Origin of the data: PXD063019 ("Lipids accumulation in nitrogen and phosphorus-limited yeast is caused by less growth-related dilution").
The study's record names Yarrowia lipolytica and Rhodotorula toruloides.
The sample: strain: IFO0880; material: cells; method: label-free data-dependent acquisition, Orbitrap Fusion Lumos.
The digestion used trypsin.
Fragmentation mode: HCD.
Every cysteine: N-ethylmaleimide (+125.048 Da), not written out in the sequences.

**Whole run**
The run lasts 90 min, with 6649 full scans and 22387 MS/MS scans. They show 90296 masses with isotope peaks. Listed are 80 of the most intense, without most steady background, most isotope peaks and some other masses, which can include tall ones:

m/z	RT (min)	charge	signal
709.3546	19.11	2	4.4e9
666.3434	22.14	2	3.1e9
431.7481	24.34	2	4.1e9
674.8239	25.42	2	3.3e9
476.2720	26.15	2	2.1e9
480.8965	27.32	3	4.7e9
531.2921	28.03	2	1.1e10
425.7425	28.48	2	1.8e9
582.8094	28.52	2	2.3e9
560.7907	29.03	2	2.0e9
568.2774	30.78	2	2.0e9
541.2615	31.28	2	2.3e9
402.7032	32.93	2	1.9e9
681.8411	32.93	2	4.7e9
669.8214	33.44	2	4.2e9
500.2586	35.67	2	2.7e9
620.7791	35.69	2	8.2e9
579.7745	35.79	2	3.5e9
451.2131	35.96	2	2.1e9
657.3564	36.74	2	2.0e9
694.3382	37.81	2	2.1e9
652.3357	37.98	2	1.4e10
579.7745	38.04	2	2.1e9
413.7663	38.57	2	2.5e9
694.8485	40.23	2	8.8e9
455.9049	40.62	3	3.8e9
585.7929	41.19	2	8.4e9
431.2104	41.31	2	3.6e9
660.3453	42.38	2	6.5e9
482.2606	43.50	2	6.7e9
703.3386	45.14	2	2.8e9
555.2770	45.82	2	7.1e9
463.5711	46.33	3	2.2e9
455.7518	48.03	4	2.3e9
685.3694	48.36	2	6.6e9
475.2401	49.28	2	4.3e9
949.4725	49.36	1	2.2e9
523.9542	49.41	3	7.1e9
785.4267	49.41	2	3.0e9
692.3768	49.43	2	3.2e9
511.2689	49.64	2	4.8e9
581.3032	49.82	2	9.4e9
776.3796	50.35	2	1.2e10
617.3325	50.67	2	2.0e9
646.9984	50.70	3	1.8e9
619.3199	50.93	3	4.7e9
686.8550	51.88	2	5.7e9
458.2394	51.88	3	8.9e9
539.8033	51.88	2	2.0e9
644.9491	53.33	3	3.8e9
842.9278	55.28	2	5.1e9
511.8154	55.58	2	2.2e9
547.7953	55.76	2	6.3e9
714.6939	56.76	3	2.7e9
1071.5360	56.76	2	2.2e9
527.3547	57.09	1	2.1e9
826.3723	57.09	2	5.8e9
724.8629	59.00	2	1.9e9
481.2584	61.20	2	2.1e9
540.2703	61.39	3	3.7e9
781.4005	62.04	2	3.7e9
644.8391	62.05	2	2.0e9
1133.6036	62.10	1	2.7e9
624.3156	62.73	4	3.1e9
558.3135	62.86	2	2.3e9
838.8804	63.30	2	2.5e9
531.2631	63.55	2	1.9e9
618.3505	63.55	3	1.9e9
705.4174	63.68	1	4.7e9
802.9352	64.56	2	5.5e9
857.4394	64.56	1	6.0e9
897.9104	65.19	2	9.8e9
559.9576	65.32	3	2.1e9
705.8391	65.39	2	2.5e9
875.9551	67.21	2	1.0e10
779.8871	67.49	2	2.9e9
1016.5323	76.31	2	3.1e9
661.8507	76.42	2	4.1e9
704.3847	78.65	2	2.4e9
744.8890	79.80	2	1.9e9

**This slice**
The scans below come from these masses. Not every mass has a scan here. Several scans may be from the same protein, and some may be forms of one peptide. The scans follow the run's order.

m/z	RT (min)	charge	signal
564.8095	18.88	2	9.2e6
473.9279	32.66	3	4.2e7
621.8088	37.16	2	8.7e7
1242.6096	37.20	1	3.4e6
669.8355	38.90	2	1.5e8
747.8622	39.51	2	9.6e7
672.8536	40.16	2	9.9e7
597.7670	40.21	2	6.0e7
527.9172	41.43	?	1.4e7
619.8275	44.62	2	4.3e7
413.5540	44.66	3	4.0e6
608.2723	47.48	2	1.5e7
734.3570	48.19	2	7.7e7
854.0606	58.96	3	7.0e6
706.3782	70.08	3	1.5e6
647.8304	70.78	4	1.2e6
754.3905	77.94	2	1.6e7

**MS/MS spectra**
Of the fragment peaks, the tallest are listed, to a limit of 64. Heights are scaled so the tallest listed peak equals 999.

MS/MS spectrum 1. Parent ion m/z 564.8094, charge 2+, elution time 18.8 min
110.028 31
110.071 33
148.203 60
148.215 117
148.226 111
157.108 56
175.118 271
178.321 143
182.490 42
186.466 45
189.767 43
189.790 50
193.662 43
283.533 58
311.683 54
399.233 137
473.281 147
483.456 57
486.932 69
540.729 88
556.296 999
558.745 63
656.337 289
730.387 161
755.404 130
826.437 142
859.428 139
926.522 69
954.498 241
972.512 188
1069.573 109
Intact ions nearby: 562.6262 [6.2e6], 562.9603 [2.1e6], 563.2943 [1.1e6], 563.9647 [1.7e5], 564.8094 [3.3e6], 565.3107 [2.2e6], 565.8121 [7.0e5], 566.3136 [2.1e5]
Peptide matches: {"RLEGAEVAQR": "very high"}
Fragment assignments:
157.108 → y1-H2O
175.118 → y1
399.233 → b3
473.281 → y4
556.296 → precursor-NH3++
656.337 → b6
730.387 → y7
755.404 → b7
826.437 → b8
859.428 → y8
954.498 → b9
972.512 → y9

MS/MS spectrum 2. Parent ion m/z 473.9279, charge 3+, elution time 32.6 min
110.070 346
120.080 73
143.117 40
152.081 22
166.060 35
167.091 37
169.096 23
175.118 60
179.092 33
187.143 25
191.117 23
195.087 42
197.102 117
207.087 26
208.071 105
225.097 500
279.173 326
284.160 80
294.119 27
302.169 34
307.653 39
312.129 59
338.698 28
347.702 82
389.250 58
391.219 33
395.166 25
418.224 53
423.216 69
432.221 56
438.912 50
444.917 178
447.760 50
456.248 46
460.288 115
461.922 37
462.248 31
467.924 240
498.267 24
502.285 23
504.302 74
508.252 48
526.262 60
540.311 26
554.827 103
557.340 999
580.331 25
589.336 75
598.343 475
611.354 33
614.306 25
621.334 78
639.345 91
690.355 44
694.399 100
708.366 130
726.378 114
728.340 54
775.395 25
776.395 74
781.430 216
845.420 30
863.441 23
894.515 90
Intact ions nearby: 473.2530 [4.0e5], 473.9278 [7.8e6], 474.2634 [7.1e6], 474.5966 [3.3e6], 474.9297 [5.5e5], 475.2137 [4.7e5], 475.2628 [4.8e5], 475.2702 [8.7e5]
Peptide matches: {"SHSTLLSHPALTR": "very high"}
Fragment assignments:
110.070 → immonium H
169.096 → int(PA)
175.118 → y1
197.102 → a2
207.087 → b2-H2O
225.097 → b2
279.173 → y5++
284.160 → int(STL-H2O)
294.119 → b3-H2O
302.169 → int(STL)
312.129 → b3
338.698 → y6-H2O++
347.702 → y6++
389.250 → y3
391.219 → y7++
395.166 → b4-H2O
423.216 → b8-H2O++
432.221 → b8++
444.917 → y12+++
447.760 → y8++
460.288 → y4
467.924 → precursor-H2O+++
498.267 → a5
504.302 → y9++
508.252 → b5-H2O
526.262 → b5
540.311 → y5-NH3
554.827 → y10++
557.340 → y5
589.336 → y11-H2O++
598.343 → y11++
611.354 → a6
621.334 → b6-H2O
639.345 → b6
694.399 → y6
708.366 → b7-H2O
726.378 → b7
781.430 → y7
845.420 → b8-H2O
863.441 → b8
894.515 → y8

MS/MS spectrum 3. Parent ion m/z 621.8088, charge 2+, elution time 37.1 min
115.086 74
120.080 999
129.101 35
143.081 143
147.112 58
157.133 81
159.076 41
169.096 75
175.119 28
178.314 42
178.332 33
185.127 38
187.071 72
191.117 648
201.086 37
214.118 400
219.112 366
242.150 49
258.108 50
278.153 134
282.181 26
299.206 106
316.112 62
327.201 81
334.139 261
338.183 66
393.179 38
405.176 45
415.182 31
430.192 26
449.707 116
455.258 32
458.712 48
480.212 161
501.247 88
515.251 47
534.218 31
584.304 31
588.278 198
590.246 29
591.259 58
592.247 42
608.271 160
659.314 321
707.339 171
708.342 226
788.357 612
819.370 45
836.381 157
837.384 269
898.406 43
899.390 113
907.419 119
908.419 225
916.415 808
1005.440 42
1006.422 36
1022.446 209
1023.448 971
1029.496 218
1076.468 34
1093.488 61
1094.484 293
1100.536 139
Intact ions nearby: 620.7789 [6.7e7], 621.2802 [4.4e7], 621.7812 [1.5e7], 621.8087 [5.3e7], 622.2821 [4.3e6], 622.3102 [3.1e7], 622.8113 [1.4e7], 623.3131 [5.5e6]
Peptide matches: {"AAALQEASYYR": "very high"}
Fragment assignments:
115.086 → a2
143.081 → b2
175.119 → y1
214.118 → b3
299.206 → a4
327.201 → b4
338.183 → y2
449.707 → y7-H2O++
455.258 → b5
458.712 → y7++
501.247 → y3
515.251 → y8++
584.304 → b6
588.278 → y4
659.314 → y5
788.357 → y6
898.406 → y7-H2O
899.390 → y7-NH3
916.415 → y7
1029.496 → y8
1100.536 → y9
Likely co-fragmented peptide: FADAEVQSDMK/2 at m/z 620.78, with y1 147.112, b2 219.112, y2 278.153, b3 334.139, y3 393.179, b4 405.176, y4 480.212, b5 534.218, y5 608.271, y6 707.339, y7 836.381, y8 907.419, y9 1022.446, y10 1093.488

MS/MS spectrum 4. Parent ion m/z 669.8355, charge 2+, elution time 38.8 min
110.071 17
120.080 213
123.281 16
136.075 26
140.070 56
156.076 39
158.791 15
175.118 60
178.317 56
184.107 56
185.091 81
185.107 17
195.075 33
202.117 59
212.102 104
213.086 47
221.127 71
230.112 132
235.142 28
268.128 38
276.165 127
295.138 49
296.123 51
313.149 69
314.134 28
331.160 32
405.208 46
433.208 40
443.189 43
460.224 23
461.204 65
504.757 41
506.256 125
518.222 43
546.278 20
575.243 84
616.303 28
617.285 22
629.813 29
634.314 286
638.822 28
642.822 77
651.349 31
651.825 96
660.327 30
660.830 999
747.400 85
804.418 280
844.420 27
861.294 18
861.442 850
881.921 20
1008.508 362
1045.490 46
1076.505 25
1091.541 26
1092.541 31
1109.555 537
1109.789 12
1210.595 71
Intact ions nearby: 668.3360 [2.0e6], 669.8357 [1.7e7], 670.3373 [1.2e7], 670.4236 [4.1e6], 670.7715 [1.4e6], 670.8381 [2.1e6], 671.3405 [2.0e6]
Peptide matches: {"QTTFGGIQTETR": "very high"}
Fragment assignments:
120.080 → immonium F
175.118 → y1
202.117 → a2
212.102 → b2-H2O
213.086 → b2-NH3
230.112 → b2
276.165 → y2
313.149 → b3-H2O
314.134 → b3-NH3
331.160 → b3
405.208 → y3
461.204 → b4-NH3
504.757 → y9++
506.256 → y4
518.222 → b5-NH3
546.278 → y10-H2O++
575.243 → b6-NH3
616.303 → y5-H2O
617.285 → y5-NH3
634.314 → y5
660.830 → precursor-H2O++
747.400 → y6
804.418 → y7
844.420 → y8-NH3
861.442 → y8
1008.508 → y9
1045.490 → b10-H2O
1091.541 → y10-H2O
1092.541 → y10-H2O isotope
1109.555 → y10
1210.595 → y11

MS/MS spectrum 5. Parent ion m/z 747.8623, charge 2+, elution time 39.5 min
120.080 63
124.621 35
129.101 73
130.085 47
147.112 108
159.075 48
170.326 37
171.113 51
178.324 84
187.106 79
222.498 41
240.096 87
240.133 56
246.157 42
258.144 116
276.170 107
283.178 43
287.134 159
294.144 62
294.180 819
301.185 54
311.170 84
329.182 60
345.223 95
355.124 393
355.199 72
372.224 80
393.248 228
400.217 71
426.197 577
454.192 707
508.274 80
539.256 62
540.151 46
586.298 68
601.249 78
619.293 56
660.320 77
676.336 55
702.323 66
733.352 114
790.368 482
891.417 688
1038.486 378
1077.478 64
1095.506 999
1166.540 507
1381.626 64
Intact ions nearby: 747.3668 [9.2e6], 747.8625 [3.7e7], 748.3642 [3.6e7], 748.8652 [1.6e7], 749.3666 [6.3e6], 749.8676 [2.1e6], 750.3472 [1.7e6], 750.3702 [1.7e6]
Peptide matches: {"IGSAAGFTGGSEDVAR": "very high"}
Fragment assignments:
120.080 → immonium F
159.075 → int(SA)
171.113 → b2
240.133 → b3-H2O
246.157 → y2
258.144 → b3
287.134 → int(GSAA)
301.185 → a4
311.170 → b4-H2O
329.182 → b4
345.223 → y3
372.224 → a5
400.217 → b5
539.256 → y11-H2O++
586.298 → b7-H2O
619.293 → y13++
676.336 → y6
733.352 → y7
790.368 → y8
891.417 → y9
1038.486 → y10
1095.506 → y11
1166.540 → y12
1381.626 → y15

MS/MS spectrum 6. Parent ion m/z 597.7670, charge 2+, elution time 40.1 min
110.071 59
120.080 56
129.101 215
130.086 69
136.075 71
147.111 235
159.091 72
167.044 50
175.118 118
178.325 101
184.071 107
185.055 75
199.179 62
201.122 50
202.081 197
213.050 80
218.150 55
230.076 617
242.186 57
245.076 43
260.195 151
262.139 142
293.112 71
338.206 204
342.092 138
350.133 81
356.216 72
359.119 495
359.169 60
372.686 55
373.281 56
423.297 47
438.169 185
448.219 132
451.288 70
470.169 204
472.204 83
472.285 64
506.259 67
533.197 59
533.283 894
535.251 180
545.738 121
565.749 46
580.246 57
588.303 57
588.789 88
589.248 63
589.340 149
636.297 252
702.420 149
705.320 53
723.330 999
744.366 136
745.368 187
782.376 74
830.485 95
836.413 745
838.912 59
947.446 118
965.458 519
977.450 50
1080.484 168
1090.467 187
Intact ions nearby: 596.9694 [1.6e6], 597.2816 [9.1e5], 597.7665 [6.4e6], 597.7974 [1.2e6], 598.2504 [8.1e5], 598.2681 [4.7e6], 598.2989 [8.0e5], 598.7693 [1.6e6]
Peptide matches: {"NDELSTSWDK": "very high"}
Fragment assignments:
129.101 → y1-H2O
130.086 → y1-NH3
147.111 → y1
159.091 → immonium W
201.122 → int(LS)
202.081 → a2
213.050 → b2-NH3
230.076 → b2
245.076 → int(DE)
262.139 → y2
342.092 → b3-NH3
359.119 → b3
448.219 → y3
472.204 → b4
535.251 → y4
589.248 → precursor-NH3++
636.297 → y5
705.320 → y6-H2O
723.330 → y6
836.413 → y7
947.446 → y8-H2O
965.458 → y8
1080.484 → y9

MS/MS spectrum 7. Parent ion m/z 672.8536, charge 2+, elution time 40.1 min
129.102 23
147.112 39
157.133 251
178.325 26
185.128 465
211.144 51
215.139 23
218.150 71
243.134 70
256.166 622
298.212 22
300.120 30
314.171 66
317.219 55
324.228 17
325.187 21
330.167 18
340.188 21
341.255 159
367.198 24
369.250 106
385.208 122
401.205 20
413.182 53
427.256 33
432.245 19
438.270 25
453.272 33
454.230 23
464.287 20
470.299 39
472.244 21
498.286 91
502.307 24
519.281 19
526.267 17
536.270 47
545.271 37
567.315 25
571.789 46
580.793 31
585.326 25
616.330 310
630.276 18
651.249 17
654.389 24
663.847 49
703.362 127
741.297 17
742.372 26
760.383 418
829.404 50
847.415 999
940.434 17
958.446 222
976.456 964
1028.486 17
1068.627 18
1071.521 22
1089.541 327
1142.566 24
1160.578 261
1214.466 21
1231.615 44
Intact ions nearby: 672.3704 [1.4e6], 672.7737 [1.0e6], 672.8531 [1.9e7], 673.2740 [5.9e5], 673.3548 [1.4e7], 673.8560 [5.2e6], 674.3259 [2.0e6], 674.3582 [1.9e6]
Peptide matches: {"LAALESGSPSDVAK": "very high"}
Fragment assignments:
129.102 → y1-H2O
147.112 → y1
157.133 → a2
185.128 → b2
215.139 → int(LE-CO)
218.150 → y2
243.134 → int(LE)
256.166 → b3
300.120 → int(PSD)
314.171 → int(ALE)
317.219 → y3
330.167 → int(LES)
341.255 → a4
369.250 → b4
385.208 → int(AALE)
401.205 → int(ALES)
432.245 → y4
519.281 → y5
536.270 → y11-H2O++
545.271 → y11++
567.315 → b6-H2O
571.789 → y12-H2O++
580.793 → y12++
585.326 → b6
616.330 → y6
663.847 → precursor-H2O++
703.362 → y7
742.372 → y8-H2O
760.383 → y8
829.404 → y9-H2O
847.415 → y9
958.446 → y10-H2O
976.456 → y10
1028.486 → b11
1089.541 → y11
1142.566 → y12-H2O
1160.578 → y12
1231.615 → y13

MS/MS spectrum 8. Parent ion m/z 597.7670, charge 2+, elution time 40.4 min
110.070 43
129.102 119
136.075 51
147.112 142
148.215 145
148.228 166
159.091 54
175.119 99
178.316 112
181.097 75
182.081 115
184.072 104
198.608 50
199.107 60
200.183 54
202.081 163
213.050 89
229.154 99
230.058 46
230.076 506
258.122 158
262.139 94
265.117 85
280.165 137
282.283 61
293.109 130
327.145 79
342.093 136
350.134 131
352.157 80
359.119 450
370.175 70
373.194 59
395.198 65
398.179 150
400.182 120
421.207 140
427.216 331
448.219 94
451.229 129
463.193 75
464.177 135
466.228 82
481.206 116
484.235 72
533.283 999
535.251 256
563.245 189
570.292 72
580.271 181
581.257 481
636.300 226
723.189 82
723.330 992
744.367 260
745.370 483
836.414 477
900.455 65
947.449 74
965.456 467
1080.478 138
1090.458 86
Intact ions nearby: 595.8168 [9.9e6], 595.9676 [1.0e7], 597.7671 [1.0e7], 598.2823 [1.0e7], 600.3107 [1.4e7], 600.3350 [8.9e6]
Same precursor as scan 6 and at about the same time. Recurring here: scan 6's y2, y3, y4, y5, y6, y7, y8 and y9.
Peptide matches: {"NDELSTSWDK": "very high"}
Fragment assignments:
129.102 → y1-H2O
147.112 → y1
159.091 → immonium W
202.081 → a2
213.050 → b2-NH3
230.076 → b2
262.139 → y2
342.093 → b3-NH3
359.119 → b3
448.219 → y3
535.251 → y4
636.300 → y5
723.330 → y6
836.414 → y7
947.449 → y8-H2O
965.456 → y8
1080.478 → y9

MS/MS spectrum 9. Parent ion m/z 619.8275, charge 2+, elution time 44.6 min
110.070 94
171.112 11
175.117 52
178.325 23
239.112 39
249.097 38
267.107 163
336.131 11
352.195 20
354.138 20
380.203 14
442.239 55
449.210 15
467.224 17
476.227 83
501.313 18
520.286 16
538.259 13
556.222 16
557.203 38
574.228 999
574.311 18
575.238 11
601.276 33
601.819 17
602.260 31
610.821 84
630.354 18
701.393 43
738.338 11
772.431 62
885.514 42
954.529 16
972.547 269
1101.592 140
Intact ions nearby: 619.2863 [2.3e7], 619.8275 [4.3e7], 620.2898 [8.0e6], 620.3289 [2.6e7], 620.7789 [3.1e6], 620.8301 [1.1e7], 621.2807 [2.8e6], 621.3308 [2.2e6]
Peptide matches: {"HESLAAELAAAR": "very high"}
Fragment assignments:
110.070 → immonium H
175.117 → y1
239.112 → a2
249.097 → b2-H2O
267.107 → b2
336.131 → b3-H2O
354.138 → b3
449.210 → b4-H2O
467.224 → b4
501.313 → y5
538.259 → b5
610.821 → precursor-H2O++
630.354 → y6
701.393 → y7
738.338 → b7
772.431 → y8
885.514 → y9
954.529 → y10-H2O
972.547 → y10
1101.592 → y11

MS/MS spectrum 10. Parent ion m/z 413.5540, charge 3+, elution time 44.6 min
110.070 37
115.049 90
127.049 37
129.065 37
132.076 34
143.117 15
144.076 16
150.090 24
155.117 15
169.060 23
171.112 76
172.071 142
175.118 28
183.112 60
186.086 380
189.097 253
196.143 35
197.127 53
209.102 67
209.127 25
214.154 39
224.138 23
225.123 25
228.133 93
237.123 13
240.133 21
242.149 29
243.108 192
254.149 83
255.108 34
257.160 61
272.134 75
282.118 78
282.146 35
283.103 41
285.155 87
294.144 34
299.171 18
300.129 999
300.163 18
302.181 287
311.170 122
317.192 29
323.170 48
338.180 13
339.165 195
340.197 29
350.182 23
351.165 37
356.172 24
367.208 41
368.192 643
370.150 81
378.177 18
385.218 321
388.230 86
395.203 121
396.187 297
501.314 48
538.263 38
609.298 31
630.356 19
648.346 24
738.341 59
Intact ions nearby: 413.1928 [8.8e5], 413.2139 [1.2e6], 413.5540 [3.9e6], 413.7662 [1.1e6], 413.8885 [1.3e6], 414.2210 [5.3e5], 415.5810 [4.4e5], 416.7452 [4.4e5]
The same neutral mass as scan 9, at another charge and at about the same time. The peaks in common include scan 9's b5, b7, y1, y5 and y6.
Peptide matches: {"HESLAAELAAAR": "high"}
Fragment assignments:
110.070 → immonium H
175.118 → y1
300.163 → y3-NH3
317.192 → y3
388.230 → y4
501.314 → y5
538.263 → b5
609.298 → b6
630.356 → y6
738.341 → b7

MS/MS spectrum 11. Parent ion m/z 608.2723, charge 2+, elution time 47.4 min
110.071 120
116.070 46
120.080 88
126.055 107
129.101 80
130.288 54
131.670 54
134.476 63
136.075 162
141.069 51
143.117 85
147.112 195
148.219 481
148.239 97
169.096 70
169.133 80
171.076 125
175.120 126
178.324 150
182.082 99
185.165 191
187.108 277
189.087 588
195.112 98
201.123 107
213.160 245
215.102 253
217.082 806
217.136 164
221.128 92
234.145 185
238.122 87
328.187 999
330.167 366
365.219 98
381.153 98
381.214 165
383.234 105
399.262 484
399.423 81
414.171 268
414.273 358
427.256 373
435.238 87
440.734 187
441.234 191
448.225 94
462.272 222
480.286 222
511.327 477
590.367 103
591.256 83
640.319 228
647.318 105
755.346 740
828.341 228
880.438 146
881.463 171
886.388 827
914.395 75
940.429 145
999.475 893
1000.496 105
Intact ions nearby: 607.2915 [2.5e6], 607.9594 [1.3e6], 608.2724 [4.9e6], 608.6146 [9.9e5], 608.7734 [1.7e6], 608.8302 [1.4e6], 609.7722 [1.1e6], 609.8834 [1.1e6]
Peptide matches: {"SELMDMQYAK": "very high"}
Fragment assignments:
136.075 → immonium Y
147.112 → y1
189.087 → a2
201.123 → y2-NH3
217.082 → b2
330.167 → b3
381.214 → y3
640.319 → y5
755.346 → y6
886.388 → y7
999.475 → y8

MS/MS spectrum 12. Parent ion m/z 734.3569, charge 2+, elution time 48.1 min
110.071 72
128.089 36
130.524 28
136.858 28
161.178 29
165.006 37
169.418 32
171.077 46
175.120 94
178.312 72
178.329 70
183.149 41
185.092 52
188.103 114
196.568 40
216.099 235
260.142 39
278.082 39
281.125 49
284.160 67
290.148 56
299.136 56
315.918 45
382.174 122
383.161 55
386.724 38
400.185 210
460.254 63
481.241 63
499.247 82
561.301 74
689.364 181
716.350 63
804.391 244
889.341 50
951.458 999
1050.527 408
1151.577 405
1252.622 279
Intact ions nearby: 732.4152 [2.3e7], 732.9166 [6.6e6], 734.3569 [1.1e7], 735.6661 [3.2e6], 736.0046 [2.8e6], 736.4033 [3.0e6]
Peptide matches: {"NTTTVFDQTGIDR": "very high"}
Fragment assignments:
175.120 → y1
188.103 → a2
216.099 → b2
290.148 → y2
299.136 → b3-H2O
400.185 → b4-H2O
460.254 → y4
561.301 → y5
689.364 → y6
804.391 → y7
951.458 → y8
1050.527 → y9
1151.577 → y10
1252.622 → y11

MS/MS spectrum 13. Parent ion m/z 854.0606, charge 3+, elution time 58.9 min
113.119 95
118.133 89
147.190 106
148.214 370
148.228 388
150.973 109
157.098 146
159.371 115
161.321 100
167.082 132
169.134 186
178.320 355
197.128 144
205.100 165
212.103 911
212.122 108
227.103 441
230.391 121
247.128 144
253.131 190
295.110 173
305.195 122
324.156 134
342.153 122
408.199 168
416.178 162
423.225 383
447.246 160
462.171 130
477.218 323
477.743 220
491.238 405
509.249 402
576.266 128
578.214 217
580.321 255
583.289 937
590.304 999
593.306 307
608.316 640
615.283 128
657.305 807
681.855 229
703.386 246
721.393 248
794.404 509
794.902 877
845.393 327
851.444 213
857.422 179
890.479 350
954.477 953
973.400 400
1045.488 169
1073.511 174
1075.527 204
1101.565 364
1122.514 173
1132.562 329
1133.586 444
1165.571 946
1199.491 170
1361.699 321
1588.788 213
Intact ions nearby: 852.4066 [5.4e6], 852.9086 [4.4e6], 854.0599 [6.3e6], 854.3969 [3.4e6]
Peptide matches: {"ASQESECIPEPVPNPSLPEHM(+15.99)K": "moderate", "ASQESECIPEPVPNPSLPEH(+15.99)MK": "very low"}
Localization is not certain.
Fragment assignments (first sequence):
324.156 → int(PEP)
416.178 → b4
423.225 → int(PEPV)
477.743 → y8++
583.289 → y10++
593.306 → y5-CH4SO
657.305 → y5
794.404 → y14++
794.902 → y14++ isotope
857.422 → y7
890.479 → y8-CH4SO
954.477 → y8
973.400 → b8
1165.571 → y10
1199.491 → b10
1361.699 → y12

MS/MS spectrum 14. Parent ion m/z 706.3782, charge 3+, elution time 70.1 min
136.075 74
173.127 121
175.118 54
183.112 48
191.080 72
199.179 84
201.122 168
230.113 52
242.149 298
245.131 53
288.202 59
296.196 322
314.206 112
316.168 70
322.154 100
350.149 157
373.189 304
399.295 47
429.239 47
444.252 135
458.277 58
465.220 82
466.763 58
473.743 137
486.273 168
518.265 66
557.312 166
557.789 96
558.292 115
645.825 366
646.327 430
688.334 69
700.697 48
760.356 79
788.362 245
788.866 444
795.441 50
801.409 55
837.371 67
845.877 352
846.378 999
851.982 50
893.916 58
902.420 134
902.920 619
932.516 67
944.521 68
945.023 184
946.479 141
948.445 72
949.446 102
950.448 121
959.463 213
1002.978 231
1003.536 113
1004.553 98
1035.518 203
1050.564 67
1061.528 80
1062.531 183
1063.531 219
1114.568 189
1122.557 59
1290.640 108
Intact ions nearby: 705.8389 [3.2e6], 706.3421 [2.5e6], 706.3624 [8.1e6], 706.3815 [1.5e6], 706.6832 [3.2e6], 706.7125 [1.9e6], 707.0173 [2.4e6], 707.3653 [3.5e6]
Peptide matches: {"KPAAPAPVAEAPAPWM(+15.99)IDLR": "high"}
Fragment assignments:
175.118 → y1
288.202 → y2
466.763 → b10++
473.743 → y7++
557.789 → y9++
558.292 → y9++ isotope
646.327 → y5-NH3
700.697 → precursor-NH3+++
801.409 → b16++
932.516 → b10
946.479 → y7
1050.564 → y9-CH4SO
1114.568 → y9
Likely co-fragmented peptide: ISLLDGCPASPHLEDTPAR/3 at m/z 706.35, with b2 201.122, b3 314.206, y4 444.252, y9 1035.518, y10 1122.557, y12 1290.640

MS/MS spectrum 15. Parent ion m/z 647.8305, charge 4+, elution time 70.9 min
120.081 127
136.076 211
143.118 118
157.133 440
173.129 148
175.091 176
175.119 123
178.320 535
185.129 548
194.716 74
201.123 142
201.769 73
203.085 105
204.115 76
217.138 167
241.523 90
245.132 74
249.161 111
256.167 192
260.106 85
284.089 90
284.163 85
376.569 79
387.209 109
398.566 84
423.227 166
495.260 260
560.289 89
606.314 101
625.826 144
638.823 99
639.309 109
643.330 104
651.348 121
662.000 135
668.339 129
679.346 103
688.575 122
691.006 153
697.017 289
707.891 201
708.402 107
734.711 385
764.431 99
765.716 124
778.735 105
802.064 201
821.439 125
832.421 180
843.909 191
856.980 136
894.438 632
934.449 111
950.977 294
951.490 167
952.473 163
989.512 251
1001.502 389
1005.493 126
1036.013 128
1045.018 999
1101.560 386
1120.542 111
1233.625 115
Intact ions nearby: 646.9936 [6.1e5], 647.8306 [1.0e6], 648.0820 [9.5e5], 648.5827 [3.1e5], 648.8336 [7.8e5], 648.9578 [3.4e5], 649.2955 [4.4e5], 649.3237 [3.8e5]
Peptide matches: {"LAAMLSTLTTSHQLDSSSLAHFEK": "very high"}
Fragment assignments:
120.081 → immonium F
157.133 → a2
173.129 → int(LS-CO)
175.091 → int(AM-CO)
185.129 → b2
201.123 → int(LS)
203.085 → int(AM)
217.138 → int(ML-CO)
245.132 → int(ML)
256.167 → b3
387.209 → b4
423.227 → y3
560.289 → y4
643.330 → precursor-H2O++++
697.017 → y19+++
734.711 → y20+++
802.064 → y22+++
843.909 → y15++
894.438 → y16++
950.977 → y17++
1001.502 → y18++
1005.493 → y9
1036.013 → y19-H2O++
1045.018 → y19++
1101.560 → y20++
1120.542 → y10
1233.625 → y11

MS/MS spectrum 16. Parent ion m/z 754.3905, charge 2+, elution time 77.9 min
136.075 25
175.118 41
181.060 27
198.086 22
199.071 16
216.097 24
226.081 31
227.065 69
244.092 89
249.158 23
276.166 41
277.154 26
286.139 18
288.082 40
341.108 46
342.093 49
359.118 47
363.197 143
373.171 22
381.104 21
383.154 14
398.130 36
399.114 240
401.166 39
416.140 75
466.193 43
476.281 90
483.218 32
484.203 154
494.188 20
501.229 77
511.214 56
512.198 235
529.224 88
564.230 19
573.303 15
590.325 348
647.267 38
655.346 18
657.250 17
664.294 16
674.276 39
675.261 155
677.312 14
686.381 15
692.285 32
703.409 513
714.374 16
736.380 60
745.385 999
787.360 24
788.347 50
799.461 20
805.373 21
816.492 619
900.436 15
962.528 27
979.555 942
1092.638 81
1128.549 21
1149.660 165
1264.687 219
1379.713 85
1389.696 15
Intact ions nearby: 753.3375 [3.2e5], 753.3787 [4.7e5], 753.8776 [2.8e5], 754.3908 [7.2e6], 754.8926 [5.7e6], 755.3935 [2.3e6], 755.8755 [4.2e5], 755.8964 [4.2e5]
Peptide matches: {"QDDGLYLLNLSTR": "very high"}
Fragment assignments:
136.075 → immonium Y
175.118 → y1
216.097 → a2
226.081 → b2-H2O
227.065 → b2-NH3
244.092 → b2
249.158 → int(LY-CO)
276.166 → y2
277.154 → int(LY)
286.139 → int(DGL)
288.082 → int(DDG)
341.108 → b3-H2O
342.093 → b3-NH3
359.118 → b3
363.197 → y3
398.130 → b4-H2O
399.114 → b4-NH3
401.166 → int(DDGL)
416.140 → b4
476.281 → y4
501.229 → a5
511.214 → b5-H2O
512.198 → b5-NH3
529.224 → b5
573.303 → y5-NH3
590.325 → y5
664.294 → a6
674.276 → b6-H2O
675.261 → b6-NH3
686.381 → y6-NH3
692.285 → b6
703.409 → y6
745.385 → precursor-H2O++
787.360 → b7-H2O
788.347 → b7-NH3
799.461 → y7-NH3
805.373 → b7
816.492 → y7
900.436 → b8-H2O
962.528 → y8-NH3
979.555 → y8
1092.638 → y9
1128.549 → b10-NH3
1149.660 → y10
1264.687 → y11
1379.713 → y12

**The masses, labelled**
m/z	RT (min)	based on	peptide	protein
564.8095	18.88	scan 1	RLEGAEVAQR	Nineteen complex-related protein 2-domain containing protein (A0A0K3CRN3)
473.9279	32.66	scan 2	SHSTLLSHPALTR	BY PROTMAP: gi|472584903|gb|EMS22478.1| tRNA binding protein [Rhodosporidium toruloides NP11] gi|647400962|emb|CDR46849.1| RHTO0S13e02520g1_1 [Rhodosporidium toruloides] (A0A0K3CS06)
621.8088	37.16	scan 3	AAALQEASYYR	Cell polarity protein, Tea1 (A0A0K3CDX1)
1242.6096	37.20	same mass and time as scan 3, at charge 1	AAALQEASYYR	Cell polarity protein, Tea1 (A0A0K3CDX1)
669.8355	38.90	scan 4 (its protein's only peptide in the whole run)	QTTFGGIQTETR	Protein YIP (A0A511KLN8) (rests on one peptide)
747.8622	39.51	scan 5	IGSAAGFTGGSEDVAR	Cell polarity protein, Tea1 (A0A0K3CDX1)
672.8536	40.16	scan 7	LAALESGSPSDVAK	Cell polarity protein, Tea1 (A0A0K3CDX1)
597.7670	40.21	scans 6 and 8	NDELSTSWDK	Cell polarity protein, Tea1 (A0A0K3CDX1)
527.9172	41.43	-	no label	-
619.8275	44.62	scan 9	HESLAAELAAAR	Cell polarity protein, Tea1 (A0A0K3CDX1)
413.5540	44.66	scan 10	HESLAAELAAAR	Cell polarity protein, Tea1 (A0A0K3CDX1)
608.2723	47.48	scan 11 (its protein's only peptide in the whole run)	SELMDMQYAK	Uncharacterized protein (A0A0K3CLR5) (rests on one peptide)
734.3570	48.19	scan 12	NTTTVFDQTGIDR	Vacuolar protein sorting-associated protein (A0A2T0AFZ5)
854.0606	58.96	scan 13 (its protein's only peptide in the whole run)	ASQESECIPEPVPNPSLPEHM(+15.99)K (site uncertain)	Protein-serine/threonine kinase (A0A2T0A387) (rests on one peptide)
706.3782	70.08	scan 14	KPAAPAPVAEAPAPWM(+15.99)IDLR	BY PROTMAP: gi|472584903|gb|EMS22478.1| tRNA binding protein [Rhodosporidium toruloides NP11] gi|647400962|emb|CDR46849.1| RHTO0S13e02520g1_1 [Rhodosporidium toruloides] (A0A0K3CS06)
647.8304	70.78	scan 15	LAAMLSTLTTSHQLDSSSLAHFEK	Nineteen complex-related protein 2-domain containing protein (A0A0K3CRN3)
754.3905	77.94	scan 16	QDDGLYLLNLSTR	Cell polarity protein, Tea1 (A0A0K3CDX1)

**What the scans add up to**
- Scans 1 and 15: 2 peptides of Nineteen complex-related protein 2-domain containing protein (FGENESH: predicted gene_11.168, A0A0K3CRN3). These scans cover residues 362-385 and 855-864 of its 864 residues.
- Scans 2 and 14: 2 peptides of BY PROTMAP: gi|472584903|gb|EMS22478.1| tRNA binding protein [Rhodosporidium toruloides NP11] gi|647400962|emb|CDR46849.1| RHTO0S13e02520g1_1 [Rhodosporidium toruloides] (FGENESH: predicted gene_16.162, A0A0K3CS06). These scans cover residues 134-146 and 249-268 of its 432 residues.
- Scans 3, 5, 6, 7, 8, 9, 10 and 16: 6 peptides of Cell polarity protein, Tea1 (FGENESH: predicted gene_5.529, A0A0K3CDX1). These scans cover residues 257-269, 824-834, 837-850, 989-998, 1109-1120 and 1427-1442 of its 1533 residues.